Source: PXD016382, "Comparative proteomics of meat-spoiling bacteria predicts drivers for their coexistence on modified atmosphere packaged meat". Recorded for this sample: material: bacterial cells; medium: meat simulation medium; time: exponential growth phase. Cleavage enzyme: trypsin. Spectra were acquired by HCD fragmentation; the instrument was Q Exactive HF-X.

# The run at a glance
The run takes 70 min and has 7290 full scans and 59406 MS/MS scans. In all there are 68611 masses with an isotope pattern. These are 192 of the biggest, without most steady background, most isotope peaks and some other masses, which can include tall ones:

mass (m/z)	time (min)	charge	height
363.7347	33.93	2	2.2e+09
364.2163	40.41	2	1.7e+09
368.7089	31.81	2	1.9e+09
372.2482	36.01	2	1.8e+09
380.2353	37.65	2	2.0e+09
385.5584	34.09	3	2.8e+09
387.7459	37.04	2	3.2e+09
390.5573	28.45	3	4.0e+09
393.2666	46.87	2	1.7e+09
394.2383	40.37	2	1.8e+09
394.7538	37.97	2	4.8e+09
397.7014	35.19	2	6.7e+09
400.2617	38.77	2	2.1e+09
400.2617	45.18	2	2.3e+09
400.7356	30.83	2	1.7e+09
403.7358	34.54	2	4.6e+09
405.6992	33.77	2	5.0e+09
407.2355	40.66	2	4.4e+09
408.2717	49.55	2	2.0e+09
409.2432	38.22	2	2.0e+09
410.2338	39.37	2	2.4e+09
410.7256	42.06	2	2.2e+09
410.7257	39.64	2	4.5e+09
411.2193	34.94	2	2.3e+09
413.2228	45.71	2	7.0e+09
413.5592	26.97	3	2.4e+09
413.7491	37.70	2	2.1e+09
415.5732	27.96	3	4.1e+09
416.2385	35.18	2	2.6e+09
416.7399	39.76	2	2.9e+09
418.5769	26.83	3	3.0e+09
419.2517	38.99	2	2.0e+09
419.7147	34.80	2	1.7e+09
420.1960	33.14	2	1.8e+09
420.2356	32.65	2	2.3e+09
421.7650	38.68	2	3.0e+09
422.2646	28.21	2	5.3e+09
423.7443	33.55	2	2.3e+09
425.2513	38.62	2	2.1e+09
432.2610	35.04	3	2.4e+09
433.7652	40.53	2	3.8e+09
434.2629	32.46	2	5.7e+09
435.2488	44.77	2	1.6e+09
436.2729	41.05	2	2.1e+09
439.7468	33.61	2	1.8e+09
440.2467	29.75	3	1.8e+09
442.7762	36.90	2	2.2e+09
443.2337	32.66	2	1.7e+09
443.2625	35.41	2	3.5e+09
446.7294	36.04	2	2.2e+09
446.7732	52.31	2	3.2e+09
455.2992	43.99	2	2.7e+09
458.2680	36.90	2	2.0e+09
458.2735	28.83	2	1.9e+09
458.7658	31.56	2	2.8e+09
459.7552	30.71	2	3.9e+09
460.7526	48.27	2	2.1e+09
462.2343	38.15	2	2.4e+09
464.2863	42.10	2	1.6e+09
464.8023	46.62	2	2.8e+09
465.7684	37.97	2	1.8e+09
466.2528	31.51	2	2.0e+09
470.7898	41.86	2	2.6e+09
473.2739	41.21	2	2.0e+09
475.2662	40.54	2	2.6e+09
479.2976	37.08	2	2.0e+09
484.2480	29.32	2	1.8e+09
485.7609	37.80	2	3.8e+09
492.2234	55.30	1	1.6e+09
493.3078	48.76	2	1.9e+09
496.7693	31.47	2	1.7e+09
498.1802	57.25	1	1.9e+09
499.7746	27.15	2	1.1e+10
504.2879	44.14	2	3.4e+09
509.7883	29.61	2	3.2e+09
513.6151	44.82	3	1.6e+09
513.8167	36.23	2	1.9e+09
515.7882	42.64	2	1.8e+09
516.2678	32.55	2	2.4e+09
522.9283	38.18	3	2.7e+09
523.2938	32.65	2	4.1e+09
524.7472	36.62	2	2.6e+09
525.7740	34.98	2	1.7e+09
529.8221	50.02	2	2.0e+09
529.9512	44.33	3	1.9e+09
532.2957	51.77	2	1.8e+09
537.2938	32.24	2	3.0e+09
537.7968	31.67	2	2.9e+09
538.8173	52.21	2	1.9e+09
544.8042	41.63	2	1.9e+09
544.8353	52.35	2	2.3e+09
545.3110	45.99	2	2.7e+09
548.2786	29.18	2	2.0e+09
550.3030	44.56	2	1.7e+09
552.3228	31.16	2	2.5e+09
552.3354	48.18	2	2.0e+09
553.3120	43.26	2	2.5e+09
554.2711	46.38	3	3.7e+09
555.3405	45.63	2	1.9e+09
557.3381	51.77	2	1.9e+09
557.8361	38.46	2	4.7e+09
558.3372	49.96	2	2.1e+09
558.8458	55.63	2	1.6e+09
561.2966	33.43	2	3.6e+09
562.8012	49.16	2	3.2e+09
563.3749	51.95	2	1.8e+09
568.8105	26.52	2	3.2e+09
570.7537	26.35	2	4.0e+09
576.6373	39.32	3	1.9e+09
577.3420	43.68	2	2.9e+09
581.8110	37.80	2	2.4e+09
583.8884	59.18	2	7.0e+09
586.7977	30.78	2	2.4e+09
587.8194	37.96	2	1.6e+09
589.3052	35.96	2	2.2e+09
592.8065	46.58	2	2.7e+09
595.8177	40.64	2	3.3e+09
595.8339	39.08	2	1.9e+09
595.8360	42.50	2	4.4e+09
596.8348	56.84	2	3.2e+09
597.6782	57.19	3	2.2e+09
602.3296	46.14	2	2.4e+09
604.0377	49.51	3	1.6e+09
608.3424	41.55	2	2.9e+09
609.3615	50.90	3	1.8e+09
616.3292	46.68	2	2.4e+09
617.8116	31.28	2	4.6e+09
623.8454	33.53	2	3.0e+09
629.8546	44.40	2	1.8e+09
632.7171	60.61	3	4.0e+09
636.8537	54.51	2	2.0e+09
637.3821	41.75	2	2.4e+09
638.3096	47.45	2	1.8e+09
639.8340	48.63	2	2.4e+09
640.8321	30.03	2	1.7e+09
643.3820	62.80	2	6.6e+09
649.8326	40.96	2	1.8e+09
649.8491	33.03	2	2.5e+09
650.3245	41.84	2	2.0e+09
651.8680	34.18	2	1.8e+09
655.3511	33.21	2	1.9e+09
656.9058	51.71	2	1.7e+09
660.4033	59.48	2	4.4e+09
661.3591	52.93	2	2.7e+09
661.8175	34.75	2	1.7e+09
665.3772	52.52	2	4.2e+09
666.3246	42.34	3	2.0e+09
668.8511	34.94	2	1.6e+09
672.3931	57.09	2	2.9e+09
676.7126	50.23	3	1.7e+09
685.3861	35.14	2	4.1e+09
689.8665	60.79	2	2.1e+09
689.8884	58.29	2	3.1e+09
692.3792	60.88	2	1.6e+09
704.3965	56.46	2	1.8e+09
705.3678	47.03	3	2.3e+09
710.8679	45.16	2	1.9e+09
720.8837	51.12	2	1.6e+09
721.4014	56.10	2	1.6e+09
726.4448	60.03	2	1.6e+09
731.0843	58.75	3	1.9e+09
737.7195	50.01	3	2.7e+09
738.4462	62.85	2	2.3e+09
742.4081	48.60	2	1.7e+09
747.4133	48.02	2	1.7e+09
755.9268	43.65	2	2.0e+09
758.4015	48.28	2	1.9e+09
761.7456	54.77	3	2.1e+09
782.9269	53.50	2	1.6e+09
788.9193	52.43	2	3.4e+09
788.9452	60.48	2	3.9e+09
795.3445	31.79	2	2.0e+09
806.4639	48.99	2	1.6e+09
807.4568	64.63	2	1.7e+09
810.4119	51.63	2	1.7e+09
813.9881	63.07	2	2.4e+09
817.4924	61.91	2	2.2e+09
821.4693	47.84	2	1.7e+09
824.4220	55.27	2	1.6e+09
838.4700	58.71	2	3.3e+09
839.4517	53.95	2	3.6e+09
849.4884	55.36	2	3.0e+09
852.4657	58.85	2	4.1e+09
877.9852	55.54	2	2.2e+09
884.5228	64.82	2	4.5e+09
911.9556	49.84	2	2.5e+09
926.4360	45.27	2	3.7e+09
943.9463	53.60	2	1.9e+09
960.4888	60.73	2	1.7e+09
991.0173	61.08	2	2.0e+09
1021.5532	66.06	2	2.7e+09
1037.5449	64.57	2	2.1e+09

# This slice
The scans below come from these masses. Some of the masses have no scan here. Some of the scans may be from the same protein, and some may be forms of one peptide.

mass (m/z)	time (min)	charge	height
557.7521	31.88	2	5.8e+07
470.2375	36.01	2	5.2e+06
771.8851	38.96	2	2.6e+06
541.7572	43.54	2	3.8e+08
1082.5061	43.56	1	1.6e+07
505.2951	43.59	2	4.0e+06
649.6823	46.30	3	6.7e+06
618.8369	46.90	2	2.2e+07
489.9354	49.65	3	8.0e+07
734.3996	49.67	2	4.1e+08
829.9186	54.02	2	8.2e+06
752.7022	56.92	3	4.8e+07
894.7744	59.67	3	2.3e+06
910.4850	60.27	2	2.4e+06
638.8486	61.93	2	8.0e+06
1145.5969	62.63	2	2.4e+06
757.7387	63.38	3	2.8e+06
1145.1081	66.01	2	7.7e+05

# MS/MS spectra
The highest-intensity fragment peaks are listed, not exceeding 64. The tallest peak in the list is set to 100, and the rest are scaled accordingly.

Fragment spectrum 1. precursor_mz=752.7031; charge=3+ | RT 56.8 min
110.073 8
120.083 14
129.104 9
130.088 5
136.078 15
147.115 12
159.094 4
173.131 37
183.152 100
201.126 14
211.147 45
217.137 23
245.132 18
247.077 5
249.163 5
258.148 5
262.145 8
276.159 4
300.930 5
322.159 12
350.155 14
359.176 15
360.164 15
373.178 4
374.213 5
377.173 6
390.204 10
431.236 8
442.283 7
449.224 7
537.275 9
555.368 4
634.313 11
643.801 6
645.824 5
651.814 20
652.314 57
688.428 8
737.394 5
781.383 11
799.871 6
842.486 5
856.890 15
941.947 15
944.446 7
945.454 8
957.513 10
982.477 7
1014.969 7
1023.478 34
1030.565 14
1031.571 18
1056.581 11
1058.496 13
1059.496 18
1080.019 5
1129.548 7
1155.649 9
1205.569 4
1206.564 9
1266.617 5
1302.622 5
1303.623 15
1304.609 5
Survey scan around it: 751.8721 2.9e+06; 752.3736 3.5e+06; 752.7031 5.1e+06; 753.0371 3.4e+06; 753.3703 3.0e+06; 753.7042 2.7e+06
Marked peaks: 147.115 y(1) +K | 276.159 y(2) +E | 390.204 y(3) +N | 537.275 y(4) +F | 737.394 y(6) +SL | 982.477 y(8) +NM | 1129.548 y(9) +F | 1266.617 y(10) +H | 799.871 y(14) 2+ | 856.890 y(15) 2+ +N | 941.947 y(17) 2+ +GI | 1023.478 y(18) 2+ +Y | 1080.019 y(19) 2+ +I | 211.147 b(2) +PI | 374.213 b(3) +Y | 431.236 b(4) +G | 129.104 y(1)-H2O | 130.088 y(1)-NH3 | 258.148 y(2)-H2O | 373.178 y(3)-NH3 | 1014.969 y(18)-NH3 2+ | 183.152 a(2) | 173.131 internal-SL-CO | 201.126 internal-SL | 110.073 imm(H) | 120.083 imm(F) | 136.078 imm(Y)
Best candidate: PIYGINGSGMHFNMSLFNEK, 99%

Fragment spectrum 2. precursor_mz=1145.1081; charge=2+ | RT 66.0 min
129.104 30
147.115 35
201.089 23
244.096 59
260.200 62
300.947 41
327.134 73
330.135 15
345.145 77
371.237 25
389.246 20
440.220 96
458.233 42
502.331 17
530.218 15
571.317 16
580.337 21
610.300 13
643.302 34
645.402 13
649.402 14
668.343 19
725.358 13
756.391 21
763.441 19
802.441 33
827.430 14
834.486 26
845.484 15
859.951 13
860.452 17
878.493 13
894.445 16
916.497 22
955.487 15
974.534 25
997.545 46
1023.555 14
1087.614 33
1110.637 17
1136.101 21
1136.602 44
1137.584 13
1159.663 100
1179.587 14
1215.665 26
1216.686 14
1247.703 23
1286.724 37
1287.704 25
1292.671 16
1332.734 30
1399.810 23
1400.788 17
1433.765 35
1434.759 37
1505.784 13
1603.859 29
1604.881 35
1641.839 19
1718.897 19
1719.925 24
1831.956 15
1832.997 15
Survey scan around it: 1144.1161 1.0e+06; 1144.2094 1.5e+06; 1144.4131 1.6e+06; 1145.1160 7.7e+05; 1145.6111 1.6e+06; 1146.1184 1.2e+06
Marked peaks: 147.115 y(1) +K | 260.200 y(2) +L | 389.246 y(3) +E | 502.331 y(4) +L | 649.402 y(5) +F | 763.441 y(6) +N | 834.486 y(7) +A | 997.545 y(8) +Y | 1110.637 y(9) +I | 1247.703 y(10) +H | 1433.765 y(12) +GE | 1603.859 y(14) +GL | 802.441 y(14) 2+ | 1718.897 y(15) +D | 859.951 y(15) 2+ | 916.497 y(16) 2+ +I | 1023.555 y(18) 2+ +TI | 244.096 b(2) +DQ | 345.145 b(3) +T | 458.233 b(4) +I | 571.317 b(5) +I | 1179.587 b(11) | 1292.671 b(12) +I | 894.445 b(16) 2+ | 129.104 y(1)-H2O | 371.237 y(3)-H2O | 327.134 b(3)-H2O | 440.220 b(4)-H2O | 668.343 b(6)-H2O | 725.358 b(7)-H2O | 1136.101 p-H2O 2+ | 1136.602 p-NH3 2+ | 860.452 y(15) 2+ isotope | 1434.759 y(12) isotope
Best candidate: DQTIIDGLGEHIYANFLELK, 99%

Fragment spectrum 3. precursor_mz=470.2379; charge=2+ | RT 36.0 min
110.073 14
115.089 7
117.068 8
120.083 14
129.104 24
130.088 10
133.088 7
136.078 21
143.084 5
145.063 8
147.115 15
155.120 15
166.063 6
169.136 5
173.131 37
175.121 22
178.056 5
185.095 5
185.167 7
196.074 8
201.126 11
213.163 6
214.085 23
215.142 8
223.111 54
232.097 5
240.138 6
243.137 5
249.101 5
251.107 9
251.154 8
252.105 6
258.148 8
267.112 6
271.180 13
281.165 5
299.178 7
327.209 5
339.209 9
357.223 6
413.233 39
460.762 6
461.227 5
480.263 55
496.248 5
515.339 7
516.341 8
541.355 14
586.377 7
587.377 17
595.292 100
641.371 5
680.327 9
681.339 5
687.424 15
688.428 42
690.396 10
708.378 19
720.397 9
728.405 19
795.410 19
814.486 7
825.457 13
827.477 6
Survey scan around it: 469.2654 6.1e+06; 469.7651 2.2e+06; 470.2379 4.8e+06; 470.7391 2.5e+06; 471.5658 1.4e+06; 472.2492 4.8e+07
Marked peaks: 175.121 y(1) +R | 480.263 y(4) +GFT | 595.292 y(5) +D | 708.378 y(6) +I | 795.410 y(7) +S | 145.063 b(2) +GS | 232.097 b(3) +S | 214.085 b(3)-H2O | 117.068 a(2) | 461.227 p-H2O 2+ | 120.083 imm(F)
Best candidate: GSSIDGFTR, 99%

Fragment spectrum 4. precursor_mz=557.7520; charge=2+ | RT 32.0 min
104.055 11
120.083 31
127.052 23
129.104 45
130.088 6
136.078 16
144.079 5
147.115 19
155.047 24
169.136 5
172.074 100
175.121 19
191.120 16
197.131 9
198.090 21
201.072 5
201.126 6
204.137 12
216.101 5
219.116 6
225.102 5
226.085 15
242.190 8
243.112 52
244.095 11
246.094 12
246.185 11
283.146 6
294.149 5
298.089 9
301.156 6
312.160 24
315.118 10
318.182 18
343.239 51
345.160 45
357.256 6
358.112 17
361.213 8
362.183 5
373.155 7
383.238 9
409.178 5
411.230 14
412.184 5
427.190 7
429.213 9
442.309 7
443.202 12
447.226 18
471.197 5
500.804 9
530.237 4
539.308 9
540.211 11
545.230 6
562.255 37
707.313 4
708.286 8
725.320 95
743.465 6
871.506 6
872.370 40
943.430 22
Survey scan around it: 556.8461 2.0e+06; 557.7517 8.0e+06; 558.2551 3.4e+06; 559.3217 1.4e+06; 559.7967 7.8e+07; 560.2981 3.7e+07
Marked peaks: 147.115 y(1) +K | 204.137 y(2) +G | 318.182 y(3) +N | 447.226 y(4) +E | 562.255 y(5) +D | 725.320 y(6) +Y | 943.430 y(8) +AF | 172.074 b(2) +GN | 243.112 b(3) +A | 129.104 y(1)-H2O | 130.088 y(1)-NH3 | 301.156 y(3)-NH3 | 429.213 y(4)-H2O | 545.230 y(5)-NH3 | 707.313 y(6)-H2O | 155.047 b(2)-NH3 | 225.102 b(3)-H2O | 226.085 b(3)-NH3 | 373.155 b(4)-NH3 | 144.079 a(2) | 191.120 internal-AF-CO | 216.101 internal-EN-CO | 219.116 internal-AF | 244.095 internal-EN | 120.083 imm(F) | 136.078 imm(Y)
Best candidate: GNAFYDENGK, 99%

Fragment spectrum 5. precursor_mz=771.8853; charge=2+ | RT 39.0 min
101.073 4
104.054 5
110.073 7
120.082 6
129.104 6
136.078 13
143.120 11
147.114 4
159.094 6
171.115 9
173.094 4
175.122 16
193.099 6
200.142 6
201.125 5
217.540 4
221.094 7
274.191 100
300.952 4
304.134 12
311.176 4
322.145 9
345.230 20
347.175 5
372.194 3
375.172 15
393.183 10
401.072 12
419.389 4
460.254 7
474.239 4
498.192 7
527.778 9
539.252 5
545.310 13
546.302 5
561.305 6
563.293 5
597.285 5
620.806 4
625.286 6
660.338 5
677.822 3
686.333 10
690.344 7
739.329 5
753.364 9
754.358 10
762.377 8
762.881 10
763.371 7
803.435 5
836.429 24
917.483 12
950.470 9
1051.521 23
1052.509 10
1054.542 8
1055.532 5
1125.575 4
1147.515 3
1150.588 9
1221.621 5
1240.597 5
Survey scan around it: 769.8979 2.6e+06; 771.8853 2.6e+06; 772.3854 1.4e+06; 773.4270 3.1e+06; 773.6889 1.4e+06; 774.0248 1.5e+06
Marked peaks: 147.114 y(1) +K | 539.252 y(4) +NS[Formyl]Y | 836.429 y(7) +PTV | 950.470 y(8) +N | 1051.521 y(9) +T | 1150.588 y(10) +V | 1221.621 y(11) +A | 221.094 b(2) +GY | 322.145 b(3) +T | 393.183 b(4) +A | 129.104 y(1)-H2O | 304.134 b(3)-H2O | 375.172 b(4)-H2O | 474.239 b(5)-H2O | 193.099 a(2) | 762.881 p-H2O 2+ | 763.371 p-NH3 2+ | 136.078 imm(Y)
Best candidate: GYTAVTNPTVNS[Formyl]YK, 85%

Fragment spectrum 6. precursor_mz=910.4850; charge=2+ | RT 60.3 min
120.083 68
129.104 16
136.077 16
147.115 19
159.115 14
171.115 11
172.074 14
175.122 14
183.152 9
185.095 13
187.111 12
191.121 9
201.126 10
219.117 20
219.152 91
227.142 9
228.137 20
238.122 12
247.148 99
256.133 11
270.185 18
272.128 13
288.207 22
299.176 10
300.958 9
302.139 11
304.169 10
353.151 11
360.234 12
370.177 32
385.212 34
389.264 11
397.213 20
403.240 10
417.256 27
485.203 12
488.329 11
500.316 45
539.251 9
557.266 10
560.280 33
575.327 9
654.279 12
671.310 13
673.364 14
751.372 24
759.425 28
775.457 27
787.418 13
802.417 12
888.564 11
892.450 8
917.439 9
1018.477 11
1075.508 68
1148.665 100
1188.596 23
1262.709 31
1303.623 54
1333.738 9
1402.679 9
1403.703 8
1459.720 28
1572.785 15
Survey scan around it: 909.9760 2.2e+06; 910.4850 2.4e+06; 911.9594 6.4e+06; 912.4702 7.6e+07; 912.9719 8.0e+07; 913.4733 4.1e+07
Marked peaks: 147.115 y(1) +K | 397.213 y(3) +SY | 560.280 y(4) +Y | 673.364 y(5) +I | 917.439 y(7) +DE | 1075.508 y(9) +GT | 1188.596 y(10) +L | 1303.623 y(11) +D | 1459.720 y(13) +GV | 247.148 b(2) +FV | 360.234 b(3) +L | 417.256 b(4) +G | 129.104 y(1)-H2O | 219.152 a(2) | 171.115 internal-LG | 270.185 internal-VLG | 272.128 internal-GVD | 385.212 internal-LGVD | 120.083 imm(F) | 136.077 imm(Y)
Best candidate: FVLGVDLGTDEIYSYK as its M+1 isotope, 90%

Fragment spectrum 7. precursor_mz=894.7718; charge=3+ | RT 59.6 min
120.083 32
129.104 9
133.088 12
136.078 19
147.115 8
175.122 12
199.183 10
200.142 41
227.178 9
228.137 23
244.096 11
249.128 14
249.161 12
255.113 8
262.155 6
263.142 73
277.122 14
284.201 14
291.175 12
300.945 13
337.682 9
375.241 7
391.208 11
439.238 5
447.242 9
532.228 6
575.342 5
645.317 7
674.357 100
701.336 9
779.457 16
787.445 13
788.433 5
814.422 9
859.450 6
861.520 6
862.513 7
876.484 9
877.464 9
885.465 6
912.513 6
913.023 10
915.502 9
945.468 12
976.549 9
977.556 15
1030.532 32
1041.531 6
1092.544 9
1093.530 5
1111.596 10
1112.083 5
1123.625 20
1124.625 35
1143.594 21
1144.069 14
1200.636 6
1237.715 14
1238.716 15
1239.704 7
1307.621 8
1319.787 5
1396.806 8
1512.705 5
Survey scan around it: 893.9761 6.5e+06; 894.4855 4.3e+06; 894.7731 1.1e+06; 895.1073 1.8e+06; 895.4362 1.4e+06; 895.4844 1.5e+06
Marked peaks: 175.122 y(1) +R | 262.155 y(2) +S | 375.241 y(3) +L | 674.357 y(6) +PSD | 337.682 y(6) 2+ | 787.445 y(7) +L | 915.502 y(8) +Q | 1030.532 y(9) +D | 1200.636 y(11) +GI | 228.137 b(2) +NI | 200.142 a(2) | 136.078 imm(Y)
Best candidate: NIYSMTASELEENGIDQLPSDLSR, 90%

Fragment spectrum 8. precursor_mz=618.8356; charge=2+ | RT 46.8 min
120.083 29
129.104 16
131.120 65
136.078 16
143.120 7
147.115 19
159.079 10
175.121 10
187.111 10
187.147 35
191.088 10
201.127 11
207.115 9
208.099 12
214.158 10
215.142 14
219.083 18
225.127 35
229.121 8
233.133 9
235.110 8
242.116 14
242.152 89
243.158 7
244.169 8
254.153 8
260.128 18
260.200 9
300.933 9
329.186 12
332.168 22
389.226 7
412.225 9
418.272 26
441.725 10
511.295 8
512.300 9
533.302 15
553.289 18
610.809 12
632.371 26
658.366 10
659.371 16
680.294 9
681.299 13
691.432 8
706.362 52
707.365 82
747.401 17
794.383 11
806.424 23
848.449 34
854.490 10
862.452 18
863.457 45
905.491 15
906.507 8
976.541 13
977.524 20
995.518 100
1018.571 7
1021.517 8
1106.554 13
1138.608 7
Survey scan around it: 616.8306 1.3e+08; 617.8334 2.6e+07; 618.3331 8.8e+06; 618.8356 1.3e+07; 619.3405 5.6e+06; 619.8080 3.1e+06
Marked peaks: 147.115 y(1) +K | 260.200 y(2) +I | 418.272 y(4) +GT | 533.302 y(5) +N[Deamidated] | 632.371 y(6) +V | 747.401 y(7) +D | 848.449 y(8) +T | 995.518 y(9) +F | 242.152 b(2) +LQ | 389.226 b(3) +F | 129.104 y(1)-H2O | 1106.554 y(10)-NH3 | 553.289 y(10)-H2O 2+ | 225.127 b(2)-NH3 | 214.158 a(2) | 120.083 imm(F)
Best candidate: LQFTDVN[Deamidated]GTIK, 99%

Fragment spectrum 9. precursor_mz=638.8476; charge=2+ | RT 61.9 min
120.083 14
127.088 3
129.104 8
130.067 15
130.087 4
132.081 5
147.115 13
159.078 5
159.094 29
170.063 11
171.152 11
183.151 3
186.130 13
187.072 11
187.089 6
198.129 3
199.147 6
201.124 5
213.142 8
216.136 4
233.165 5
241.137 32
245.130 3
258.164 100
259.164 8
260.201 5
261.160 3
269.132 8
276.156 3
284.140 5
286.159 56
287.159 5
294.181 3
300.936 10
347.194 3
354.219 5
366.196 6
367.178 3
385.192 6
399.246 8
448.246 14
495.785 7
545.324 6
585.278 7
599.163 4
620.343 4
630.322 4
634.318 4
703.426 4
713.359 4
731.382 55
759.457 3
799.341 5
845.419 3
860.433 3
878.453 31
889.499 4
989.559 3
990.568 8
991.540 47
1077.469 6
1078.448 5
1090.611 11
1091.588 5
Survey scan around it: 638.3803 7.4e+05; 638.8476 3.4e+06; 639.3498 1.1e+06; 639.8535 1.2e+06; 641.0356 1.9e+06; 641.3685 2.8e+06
Marked peaks: 147.115 y(1) +K | 276.156 y(2) +E | 347.194 y(3) +A | 448.246 y(4) +T | 731.382 y(6) +PW | 366.196 y(6) 2+ | 878.453 y(7) +F | 991.540 y(8) +I | 1090.611 y(9) +V | 286.159 b(2) +WV | 399.246 b(3) +I | 129.104 y(1)-H2O | 130.087 y(1)-NH3 | 860.433 y(7)-H2O | 258.164 a(2) | 245.130 internal-FP | 385.192 internal-PWT | 585.278 internal-PWTAE | 120.083 imm(F) | 159.094 imm(W)
Best candidate: WVIFPWTAEK, 99%

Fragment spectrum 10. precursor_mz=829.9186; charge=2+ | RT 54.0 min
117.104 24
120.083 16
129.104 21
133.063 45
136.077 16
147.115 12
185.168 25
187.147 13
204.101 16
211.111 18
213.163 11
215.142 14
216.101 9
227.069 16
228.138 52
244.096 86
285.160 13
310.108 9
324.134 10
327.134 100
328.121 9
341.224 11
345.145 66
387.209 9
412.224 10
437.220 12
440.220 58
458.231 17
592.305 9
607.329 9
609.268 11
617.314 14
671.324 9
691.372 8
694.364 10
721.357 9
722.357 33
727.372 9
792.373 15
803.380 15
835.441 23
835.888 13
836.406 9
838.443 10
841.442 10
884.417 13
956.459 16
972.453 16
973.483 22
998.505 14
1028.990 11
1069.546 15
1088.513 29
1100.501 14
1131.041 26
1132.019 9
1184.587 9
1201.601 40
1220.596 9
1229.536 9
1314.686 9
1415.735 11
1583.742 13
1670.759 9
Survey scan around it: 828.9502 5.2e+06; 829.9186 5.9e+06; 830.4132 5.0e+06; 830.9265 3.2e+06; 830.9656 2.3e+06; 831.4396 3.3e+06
Against scan 2, the neutral mass is about 630.38 Da lighter. Shared peaks include that scan's b(2), b(3) and b(4). Shifted by that mass: that scan's y(6) to 133.063 (y(1) here), y(7) to 204.101 (y(2) here), y(10) to 617.314 (y(5) here), y(12) to 803.380 (y(7) here), y(14) to 973.483 (y(9) here).
Marked peaks: 133.063 y(1) +N | 204.101 y(2) +A | 617.314 y(5) +HIY | 803.380 y(7) +GE | 973.483 y(9) +GL | 1088.513 y(10) +D | 1201.601 y(11) +I | 1314.686 y(12) +I | 1415.735 y(13) +T | 244.096 b(2) +DQ | 345.145 b(3) +T | 458.231 b(4) +I | 956.459 y(9)-NH3 | 227.069 b(2)-NH3 | 327.134 b(3)-H2O | 328.121 b(3)-NH3 | 440.220 b(4)-H2O | 838.443 b(8)-H2O | 216.101 a(2) | 187.147 internal-TI-CO | 215.142 internal-TI | 228.138 internal-GLG | 324.134 internal-GEH | 437.220 internal-LGEH | 136.077 imm(Y)
Best candidate: DQTIIDGLGEHIYAN, 99%

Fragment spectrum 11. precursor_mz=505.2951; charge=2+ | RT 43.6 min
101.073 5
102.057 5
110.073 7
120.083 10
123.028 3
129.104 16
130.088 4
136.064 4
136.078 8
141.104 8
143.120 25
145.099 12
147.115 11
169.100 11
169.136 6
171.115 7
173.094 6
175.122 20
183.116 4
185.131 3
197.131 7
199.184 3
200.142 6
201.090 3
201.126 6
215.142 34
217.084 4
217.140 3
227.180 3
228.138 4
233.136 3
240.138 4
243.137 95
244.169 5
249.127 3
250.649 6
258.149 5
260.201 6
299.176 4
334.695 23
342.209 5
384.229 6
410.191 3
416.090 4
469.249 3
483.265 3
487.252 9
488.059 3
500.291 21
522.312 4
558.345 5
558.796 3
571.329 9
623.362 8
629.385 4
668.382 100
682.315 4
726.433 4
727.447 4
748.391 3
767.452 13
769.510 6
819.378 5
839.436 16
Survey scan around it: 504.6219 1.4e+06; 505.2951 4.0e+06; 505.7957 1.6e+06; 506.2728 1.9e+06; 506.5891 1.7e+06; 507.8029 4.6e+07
Marked peaks: 175.122 y(1) +R | 500.291 y(4) +PID | 250.649 y(4) 2+ | 571.329 y(5) +A | 668.382 y(6) +P | 334.695 y(6) 2+ | 767.452 y(7) +V | 384.229 y(7) 2+ | 243.137 b(2) +LE | 342.209 b(3) +V | 483.265 y(4)-NH3 | 215.142 a(2) | 141.104 internal-PA-CO | 169.100 internal-PA | 169.136 internal-VP-CO | 197.131 internal-VP | 102.057 imm(E)
Best candidate: LEVPAPIDR, 99%

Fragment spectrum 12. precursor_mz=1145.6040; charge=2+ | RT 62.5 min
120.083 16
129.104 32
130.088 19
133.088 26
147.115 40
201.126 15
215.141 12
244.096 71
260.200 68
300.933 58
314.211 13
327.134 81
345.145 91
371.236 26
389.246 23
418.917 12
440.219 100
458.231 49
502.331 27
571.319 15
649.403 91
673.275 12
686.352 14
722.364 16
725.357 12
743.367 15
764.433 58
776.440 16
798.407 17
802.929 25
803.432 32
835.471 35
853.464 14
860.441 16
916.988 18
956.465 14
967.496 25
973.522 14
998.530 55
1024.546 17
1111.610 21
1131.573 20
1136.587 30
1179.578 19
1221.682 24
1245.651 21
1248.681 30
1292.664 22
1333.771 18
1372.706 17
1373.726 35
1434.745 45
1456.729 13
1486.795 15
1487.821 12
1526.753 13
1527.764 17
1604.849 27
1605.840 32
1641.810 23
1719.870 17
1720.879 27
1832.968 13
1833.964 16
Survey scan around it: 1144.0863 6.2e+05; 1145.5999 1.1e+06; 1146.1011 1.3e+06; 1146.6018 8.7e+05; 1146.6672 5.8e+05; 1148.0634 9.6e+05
Relative to scan 2, this peptide measures about 0.99 Da heavier. Shared peaks include that scan's b(5), b(11), b(12), y(1), y(2), y(3), y(4) and y(5). Shifted by that mass: that scan's y(6) to 764.433, y(7) to 835.471, y(8) to 998.530, y(9) to 1111.610, y(10) to 1248.681.
Marked peaks: 147.115 y(1) +K | 260.200 y(2) +L | 389.246 y(3) +E | 502.331 y(4) +L | 649.403 y(5) +F | 764.433 y(6) +N[Deamidated] | 835.471 y(7) +A | 998.530 y(8) +Y | 1111.610 y(9) +I | 1248.681 y(10) +H | 1434.745 y(12) +GE | 1604.849 y(14) +GL | 802.929 y(14) 2+ | 1719.870 y(15) +D | 860.441 y(15) 2+ | 1832.968 y(16) +I | 916.988 y(16) 2+ | 973.522 y(17) 2+ +I | 244.096 b(2) +DQ | 345.145 b(3) +T | 458.231 b(4) +I | 571.319 b(5) +I | 686.352 b(6) +D | 743.367 b(7) +G | 1179.578 b(11) | 1292.664 b(12) +I | 1526.753 b(14) +YA | 1641.810 b(15) +N[Deamidated] | 129.104 y(1)-H2O | 130.088 y(1)-NH3 | 371.236 y(3)-H2O | 327.134 b(3)-H2O | 440.219 b(4)-H2O | 725.357 b(7)-H2O | 1136.587 p-H2O 2+ | 215.141 internal-TI | 120.083 imm(F) | 803.432 y(14) 2+ isotope | 1527.764 b(14) isotope | 1605.840 y(14) isotope | 1720.879 y(15) isotope | 1833.964 y(16) isotope
Best candidate: DQTIIDGLGEHIYAN[Deamidated]FLELK, 99%

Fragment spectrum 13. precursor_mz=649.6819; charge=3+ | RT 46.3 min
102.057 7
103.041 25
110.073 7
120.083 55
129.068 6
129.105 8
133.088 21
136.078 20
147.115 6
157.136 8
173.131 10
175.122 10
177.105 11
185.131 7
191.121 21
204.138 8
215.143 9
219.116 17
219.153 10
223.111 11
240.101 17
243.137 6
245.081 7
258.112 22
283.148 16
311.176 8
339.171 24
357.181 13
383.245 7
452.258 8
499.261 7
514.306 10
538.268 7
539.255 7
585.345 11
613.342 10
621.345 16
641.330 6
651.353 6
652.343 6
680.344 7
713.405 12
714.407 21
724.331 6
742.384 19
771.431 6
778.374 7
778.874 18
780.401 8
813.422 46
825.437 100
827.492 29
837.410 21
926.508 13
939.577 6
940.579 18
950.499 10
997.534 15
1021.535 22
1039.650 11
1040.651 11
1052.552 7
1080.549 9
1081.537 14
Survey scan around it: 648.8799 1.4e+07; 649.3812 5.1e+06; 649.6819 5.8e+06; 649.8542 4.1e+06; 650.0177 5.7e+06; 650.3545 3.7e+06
Marked peaks: 147.115 y(1) +K | 383.245 y(3) +HV | 613.342 y(5) +TE | 742.384 y(6) +E | 813.422 y(7) +A | 926.508 y(8) +I | 724.331 b(6) | 837.410 b(7) +L | 950.499 b(8) +L | 1021.535 b(9) +A | 129.105 y(1)-H2O | 223.111 a(2) | 102.057 imm(E) | 110.073 imm(H) | 136.078 imm(Y)
Best candidate: SYTKEDLLAIAETEHVK, 99%
Likely interfering peptide: EQVIIQAPLER, charge 2, m/z 648.38; its peaks: 175.122 y(1) | 258.112 b(2) | 357.181 b(3) | 514.306 y(4) | 585.345 y(5) | 713.405 y(6) | 939.577 y(8)

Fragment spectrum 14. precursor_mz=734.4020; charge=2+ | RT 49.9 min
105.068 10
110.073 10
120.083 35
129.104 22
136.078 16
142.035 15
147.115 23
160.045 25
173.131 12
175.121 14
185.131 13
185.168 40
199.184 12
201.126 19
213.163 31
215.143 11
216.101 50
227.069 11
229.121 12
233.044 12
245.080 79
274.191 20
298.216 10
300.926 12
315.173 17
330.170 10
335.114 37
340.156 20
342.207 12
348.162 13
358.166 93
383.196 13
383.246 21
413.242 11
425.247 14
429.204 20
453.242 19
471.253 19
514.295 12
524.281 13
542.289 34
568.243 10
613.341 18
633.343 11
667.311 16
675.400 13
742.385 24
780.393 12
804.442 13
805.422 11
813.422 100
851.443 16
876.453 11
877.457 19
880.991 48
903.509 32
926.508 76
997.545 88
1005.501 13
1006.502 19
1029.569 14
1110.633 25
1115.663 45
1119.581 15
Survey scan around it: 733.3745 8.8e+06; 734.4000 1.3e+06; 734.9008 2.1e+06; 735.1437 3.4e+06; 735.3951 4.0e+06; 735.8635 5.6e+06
Against scan 13, the neutral mass is about 479.23 Da lighter. The peaks in common include that scan's y(1), y(3), y(5), y(6), y(7) and y(8). Moved by the same mass: scan 13's b(7) to 358.166 (b(3) here), b(8) to 471.253 (b(4) here), b(9) to 542.289 (b(5) here).
Marked peaks: 147.115 y(1) +K | 383.246 y(3) +HV | 613.341 y(5) +TE | 742.385 y(6) +E | 813.422 y(7) +A | 926.508 y(8) +I | 997.545 y(9) +A | 1110.633 y(10) +L | 245.080 b(2) +ED | 358.166 b(3) +L | 471.253 b(4) +L | 542.289 b(5) +A | 129.104 y(1)-H2O | 227.069 b(2)-H2O | 340.156 b(3)-H2O | 453.242 b(4)-H2O | 524.281 b(5)-H2O | 330.170 a(3) | 514.295 a(5) | 185.131 internal-LA | 201.126 internal-DL-CO | 229.121 internal-DL | 298.216 internal-LLA | 342.207 internal-DLL | 413.242 internal-DLLA | 110.073 imm(H)
Best candidate: EDLLAIAETEHVK, 99%

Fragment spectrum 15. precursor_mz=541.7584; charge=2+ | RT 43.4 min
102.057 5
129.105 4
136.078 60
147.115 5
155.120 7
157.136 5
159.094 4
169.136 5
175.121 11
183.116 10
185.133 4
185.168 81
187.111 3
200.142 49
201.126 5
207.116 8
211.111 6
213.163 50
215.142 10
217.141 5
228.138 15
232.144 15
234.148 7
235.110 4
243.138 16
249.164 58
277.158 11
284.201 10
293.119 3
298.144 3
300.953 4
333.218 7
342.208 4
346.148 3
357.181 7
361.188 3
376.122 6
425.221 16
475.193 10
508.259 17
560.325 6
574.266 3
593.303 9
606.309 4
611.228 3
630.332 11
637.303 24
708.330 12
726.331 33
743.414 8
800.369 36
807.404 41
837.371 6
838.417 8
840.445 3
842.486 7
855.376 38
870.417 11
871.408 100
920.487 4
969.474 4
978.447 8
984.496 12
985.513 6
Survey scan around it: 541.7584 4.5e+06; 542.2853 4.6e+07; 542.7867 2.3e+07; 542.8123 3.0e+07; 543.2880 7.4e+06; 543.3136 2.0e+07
Marked peaks: 175.121 y(1) +R | 425.221 y(3) +SY | 726.331 y(5) +WD | 855.376 y(6) +E | 228.138 b(2) +NL | 357.181 b(3) +E | 837.371 y(6)-H2O | 211.111 b(2)-NH3 | 200.142 a(2) | 102.057 imm(E) | 136.078 imm(Y) | 159.094 imm(W)
Best candidate: NLEWDSYR, 95%
Likely interfering peptide: VLAYEFEGR, charge 2, m/z 542.29; its peaks: 213.163 b(2) | 232.144 y(2) | 284.201 b(3) | 361.188 y(3) | 508.259 y(4) | 637.303 y(5) | 800.369 y(6) | 871.408 y(7) | 984.496 y(8)

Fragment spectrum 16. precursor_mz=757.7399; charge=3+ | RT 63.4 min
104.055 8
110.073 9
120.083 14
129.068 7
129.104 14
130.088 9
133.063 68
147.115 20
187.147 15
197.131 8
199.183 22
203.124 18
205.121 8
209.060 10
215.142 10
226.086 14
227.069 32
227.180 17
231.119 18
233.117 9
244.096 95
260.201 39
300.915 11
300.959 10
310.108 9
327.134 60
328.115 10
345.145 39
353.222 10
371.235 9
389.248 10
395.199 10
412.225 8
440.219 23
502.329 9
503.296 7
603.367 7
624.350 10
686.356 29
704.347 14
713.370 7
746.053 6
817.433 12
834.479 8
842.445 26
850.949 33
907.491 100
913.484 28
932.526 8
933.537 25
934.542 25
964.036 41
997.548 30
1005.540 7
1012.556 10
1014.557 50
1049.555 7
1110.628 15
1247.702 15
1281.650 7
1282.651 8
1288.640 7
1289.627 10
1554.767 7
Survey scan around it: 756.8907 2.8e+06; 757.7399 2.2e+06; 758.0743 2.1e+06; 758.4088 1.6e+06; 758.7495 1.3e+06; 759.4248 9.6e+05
Marked peaks: 147.115 y(1) +K | 260.201 y(2) +L | 389.248 y(3) +E | 502.329 y(4) +L | 834.479 y(7) +ANF | 997.548 y(8) +Y | 1110.628 y(9) +I | 1247.702 y(10) +H | 624.350 y(10) 2+ | 850.949 y(15) 2+ | 907.491 y(16) 2+ +I | 964.036 y(17) 2+ +I | 1014.557 y(18) 2+ +T | 244.096 b(2) +DQ | 345.145 b(3) +T | 913.484 b(9) | 129.104 y(1)-H2O | 130.088 y(1)-NH3 | 371.235 y(3)-H2O | 226.086 b(2)-H2O | 227.069 b(2)-NH3 | 327.134 b(3)-H2O | 328.115 b(3)-NH3 | 440.219 b(4)-H2O | 187.147 internal-TI-CO | 197.131 internal-TI-H2O | 199.183 internal-II-CO | 215.142 internal-TI | 227.180 internal-II | 503.296 internal-FLEL | 110.073 imm(H) | 120.083 imm(F)
Best candidate: DQTIIDGLGE[Dehydrated]HIYANFLELK, 45%; else DQTIID[Dehydrated]GLGEHIYANFLELK, 40%
These differ only in where the modification sits.

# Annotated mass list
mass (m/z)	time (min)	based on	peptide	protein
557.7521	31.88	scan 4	GNAFYDENGK	glnA
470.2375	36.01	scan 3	GSSIDGFTR	glnA
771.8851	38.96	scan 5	GYTAVTNPTVNS[Formyl]YK	glnA
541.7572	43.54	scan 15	NLEWDSYR	glnA
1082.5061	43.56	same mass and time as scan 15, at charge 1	NLEWDSYR	glnA
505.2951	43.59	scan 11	LEVPAPIDR	glnA
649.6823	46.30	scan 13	SYTKEDLLAIAETEHVK	glnA
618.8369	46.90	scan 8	LQFTDVN[Deamidated]GTIK	glnA
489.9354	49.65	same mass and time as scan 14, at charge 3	EDLLAIAETEHVK	glnA
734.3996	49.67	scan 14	EDLLAIAETEHVK	glnA
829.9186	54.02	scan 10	DQTIIDGLGEHIYAN	glnA
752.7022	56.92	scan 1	PIYGINGSGMHFNMSLFNEK	glnA
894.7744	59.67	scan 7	NIYSMTASELEENGIDQLPSDLSR	glnA
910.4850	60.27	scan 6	FVLGVDLGTDEIYSYK as its M+1 isotope	6-phosphogluconolactonase (A0A1D2L2R4)
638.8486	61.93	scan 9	WVIFPWTAEK	glnA
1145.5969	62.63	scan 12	DQTIIDGLGEHIYAN[Deamidated]FLELK	glnA
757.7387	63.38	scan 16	DQTIIDGLGE[Dehydrated]HIYANFLELK (site uncertain)	glnA
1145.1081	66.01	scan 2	DQTIIDGLGEHIYANFLELK	glnA

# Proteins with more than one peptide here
- Scans 1, 2, 3, 4, 5, 7, 8, 9, 10, 11, 12, 13, 14, 15 and 16: 13 peptides of Glutamine synthetase (glnA, A0A1D2LWE1). These scans cover residues 2-18, 22-32, 53-61, 76-85, 234-263, 283-296, 361-393 and 401-428 of its 443 residues.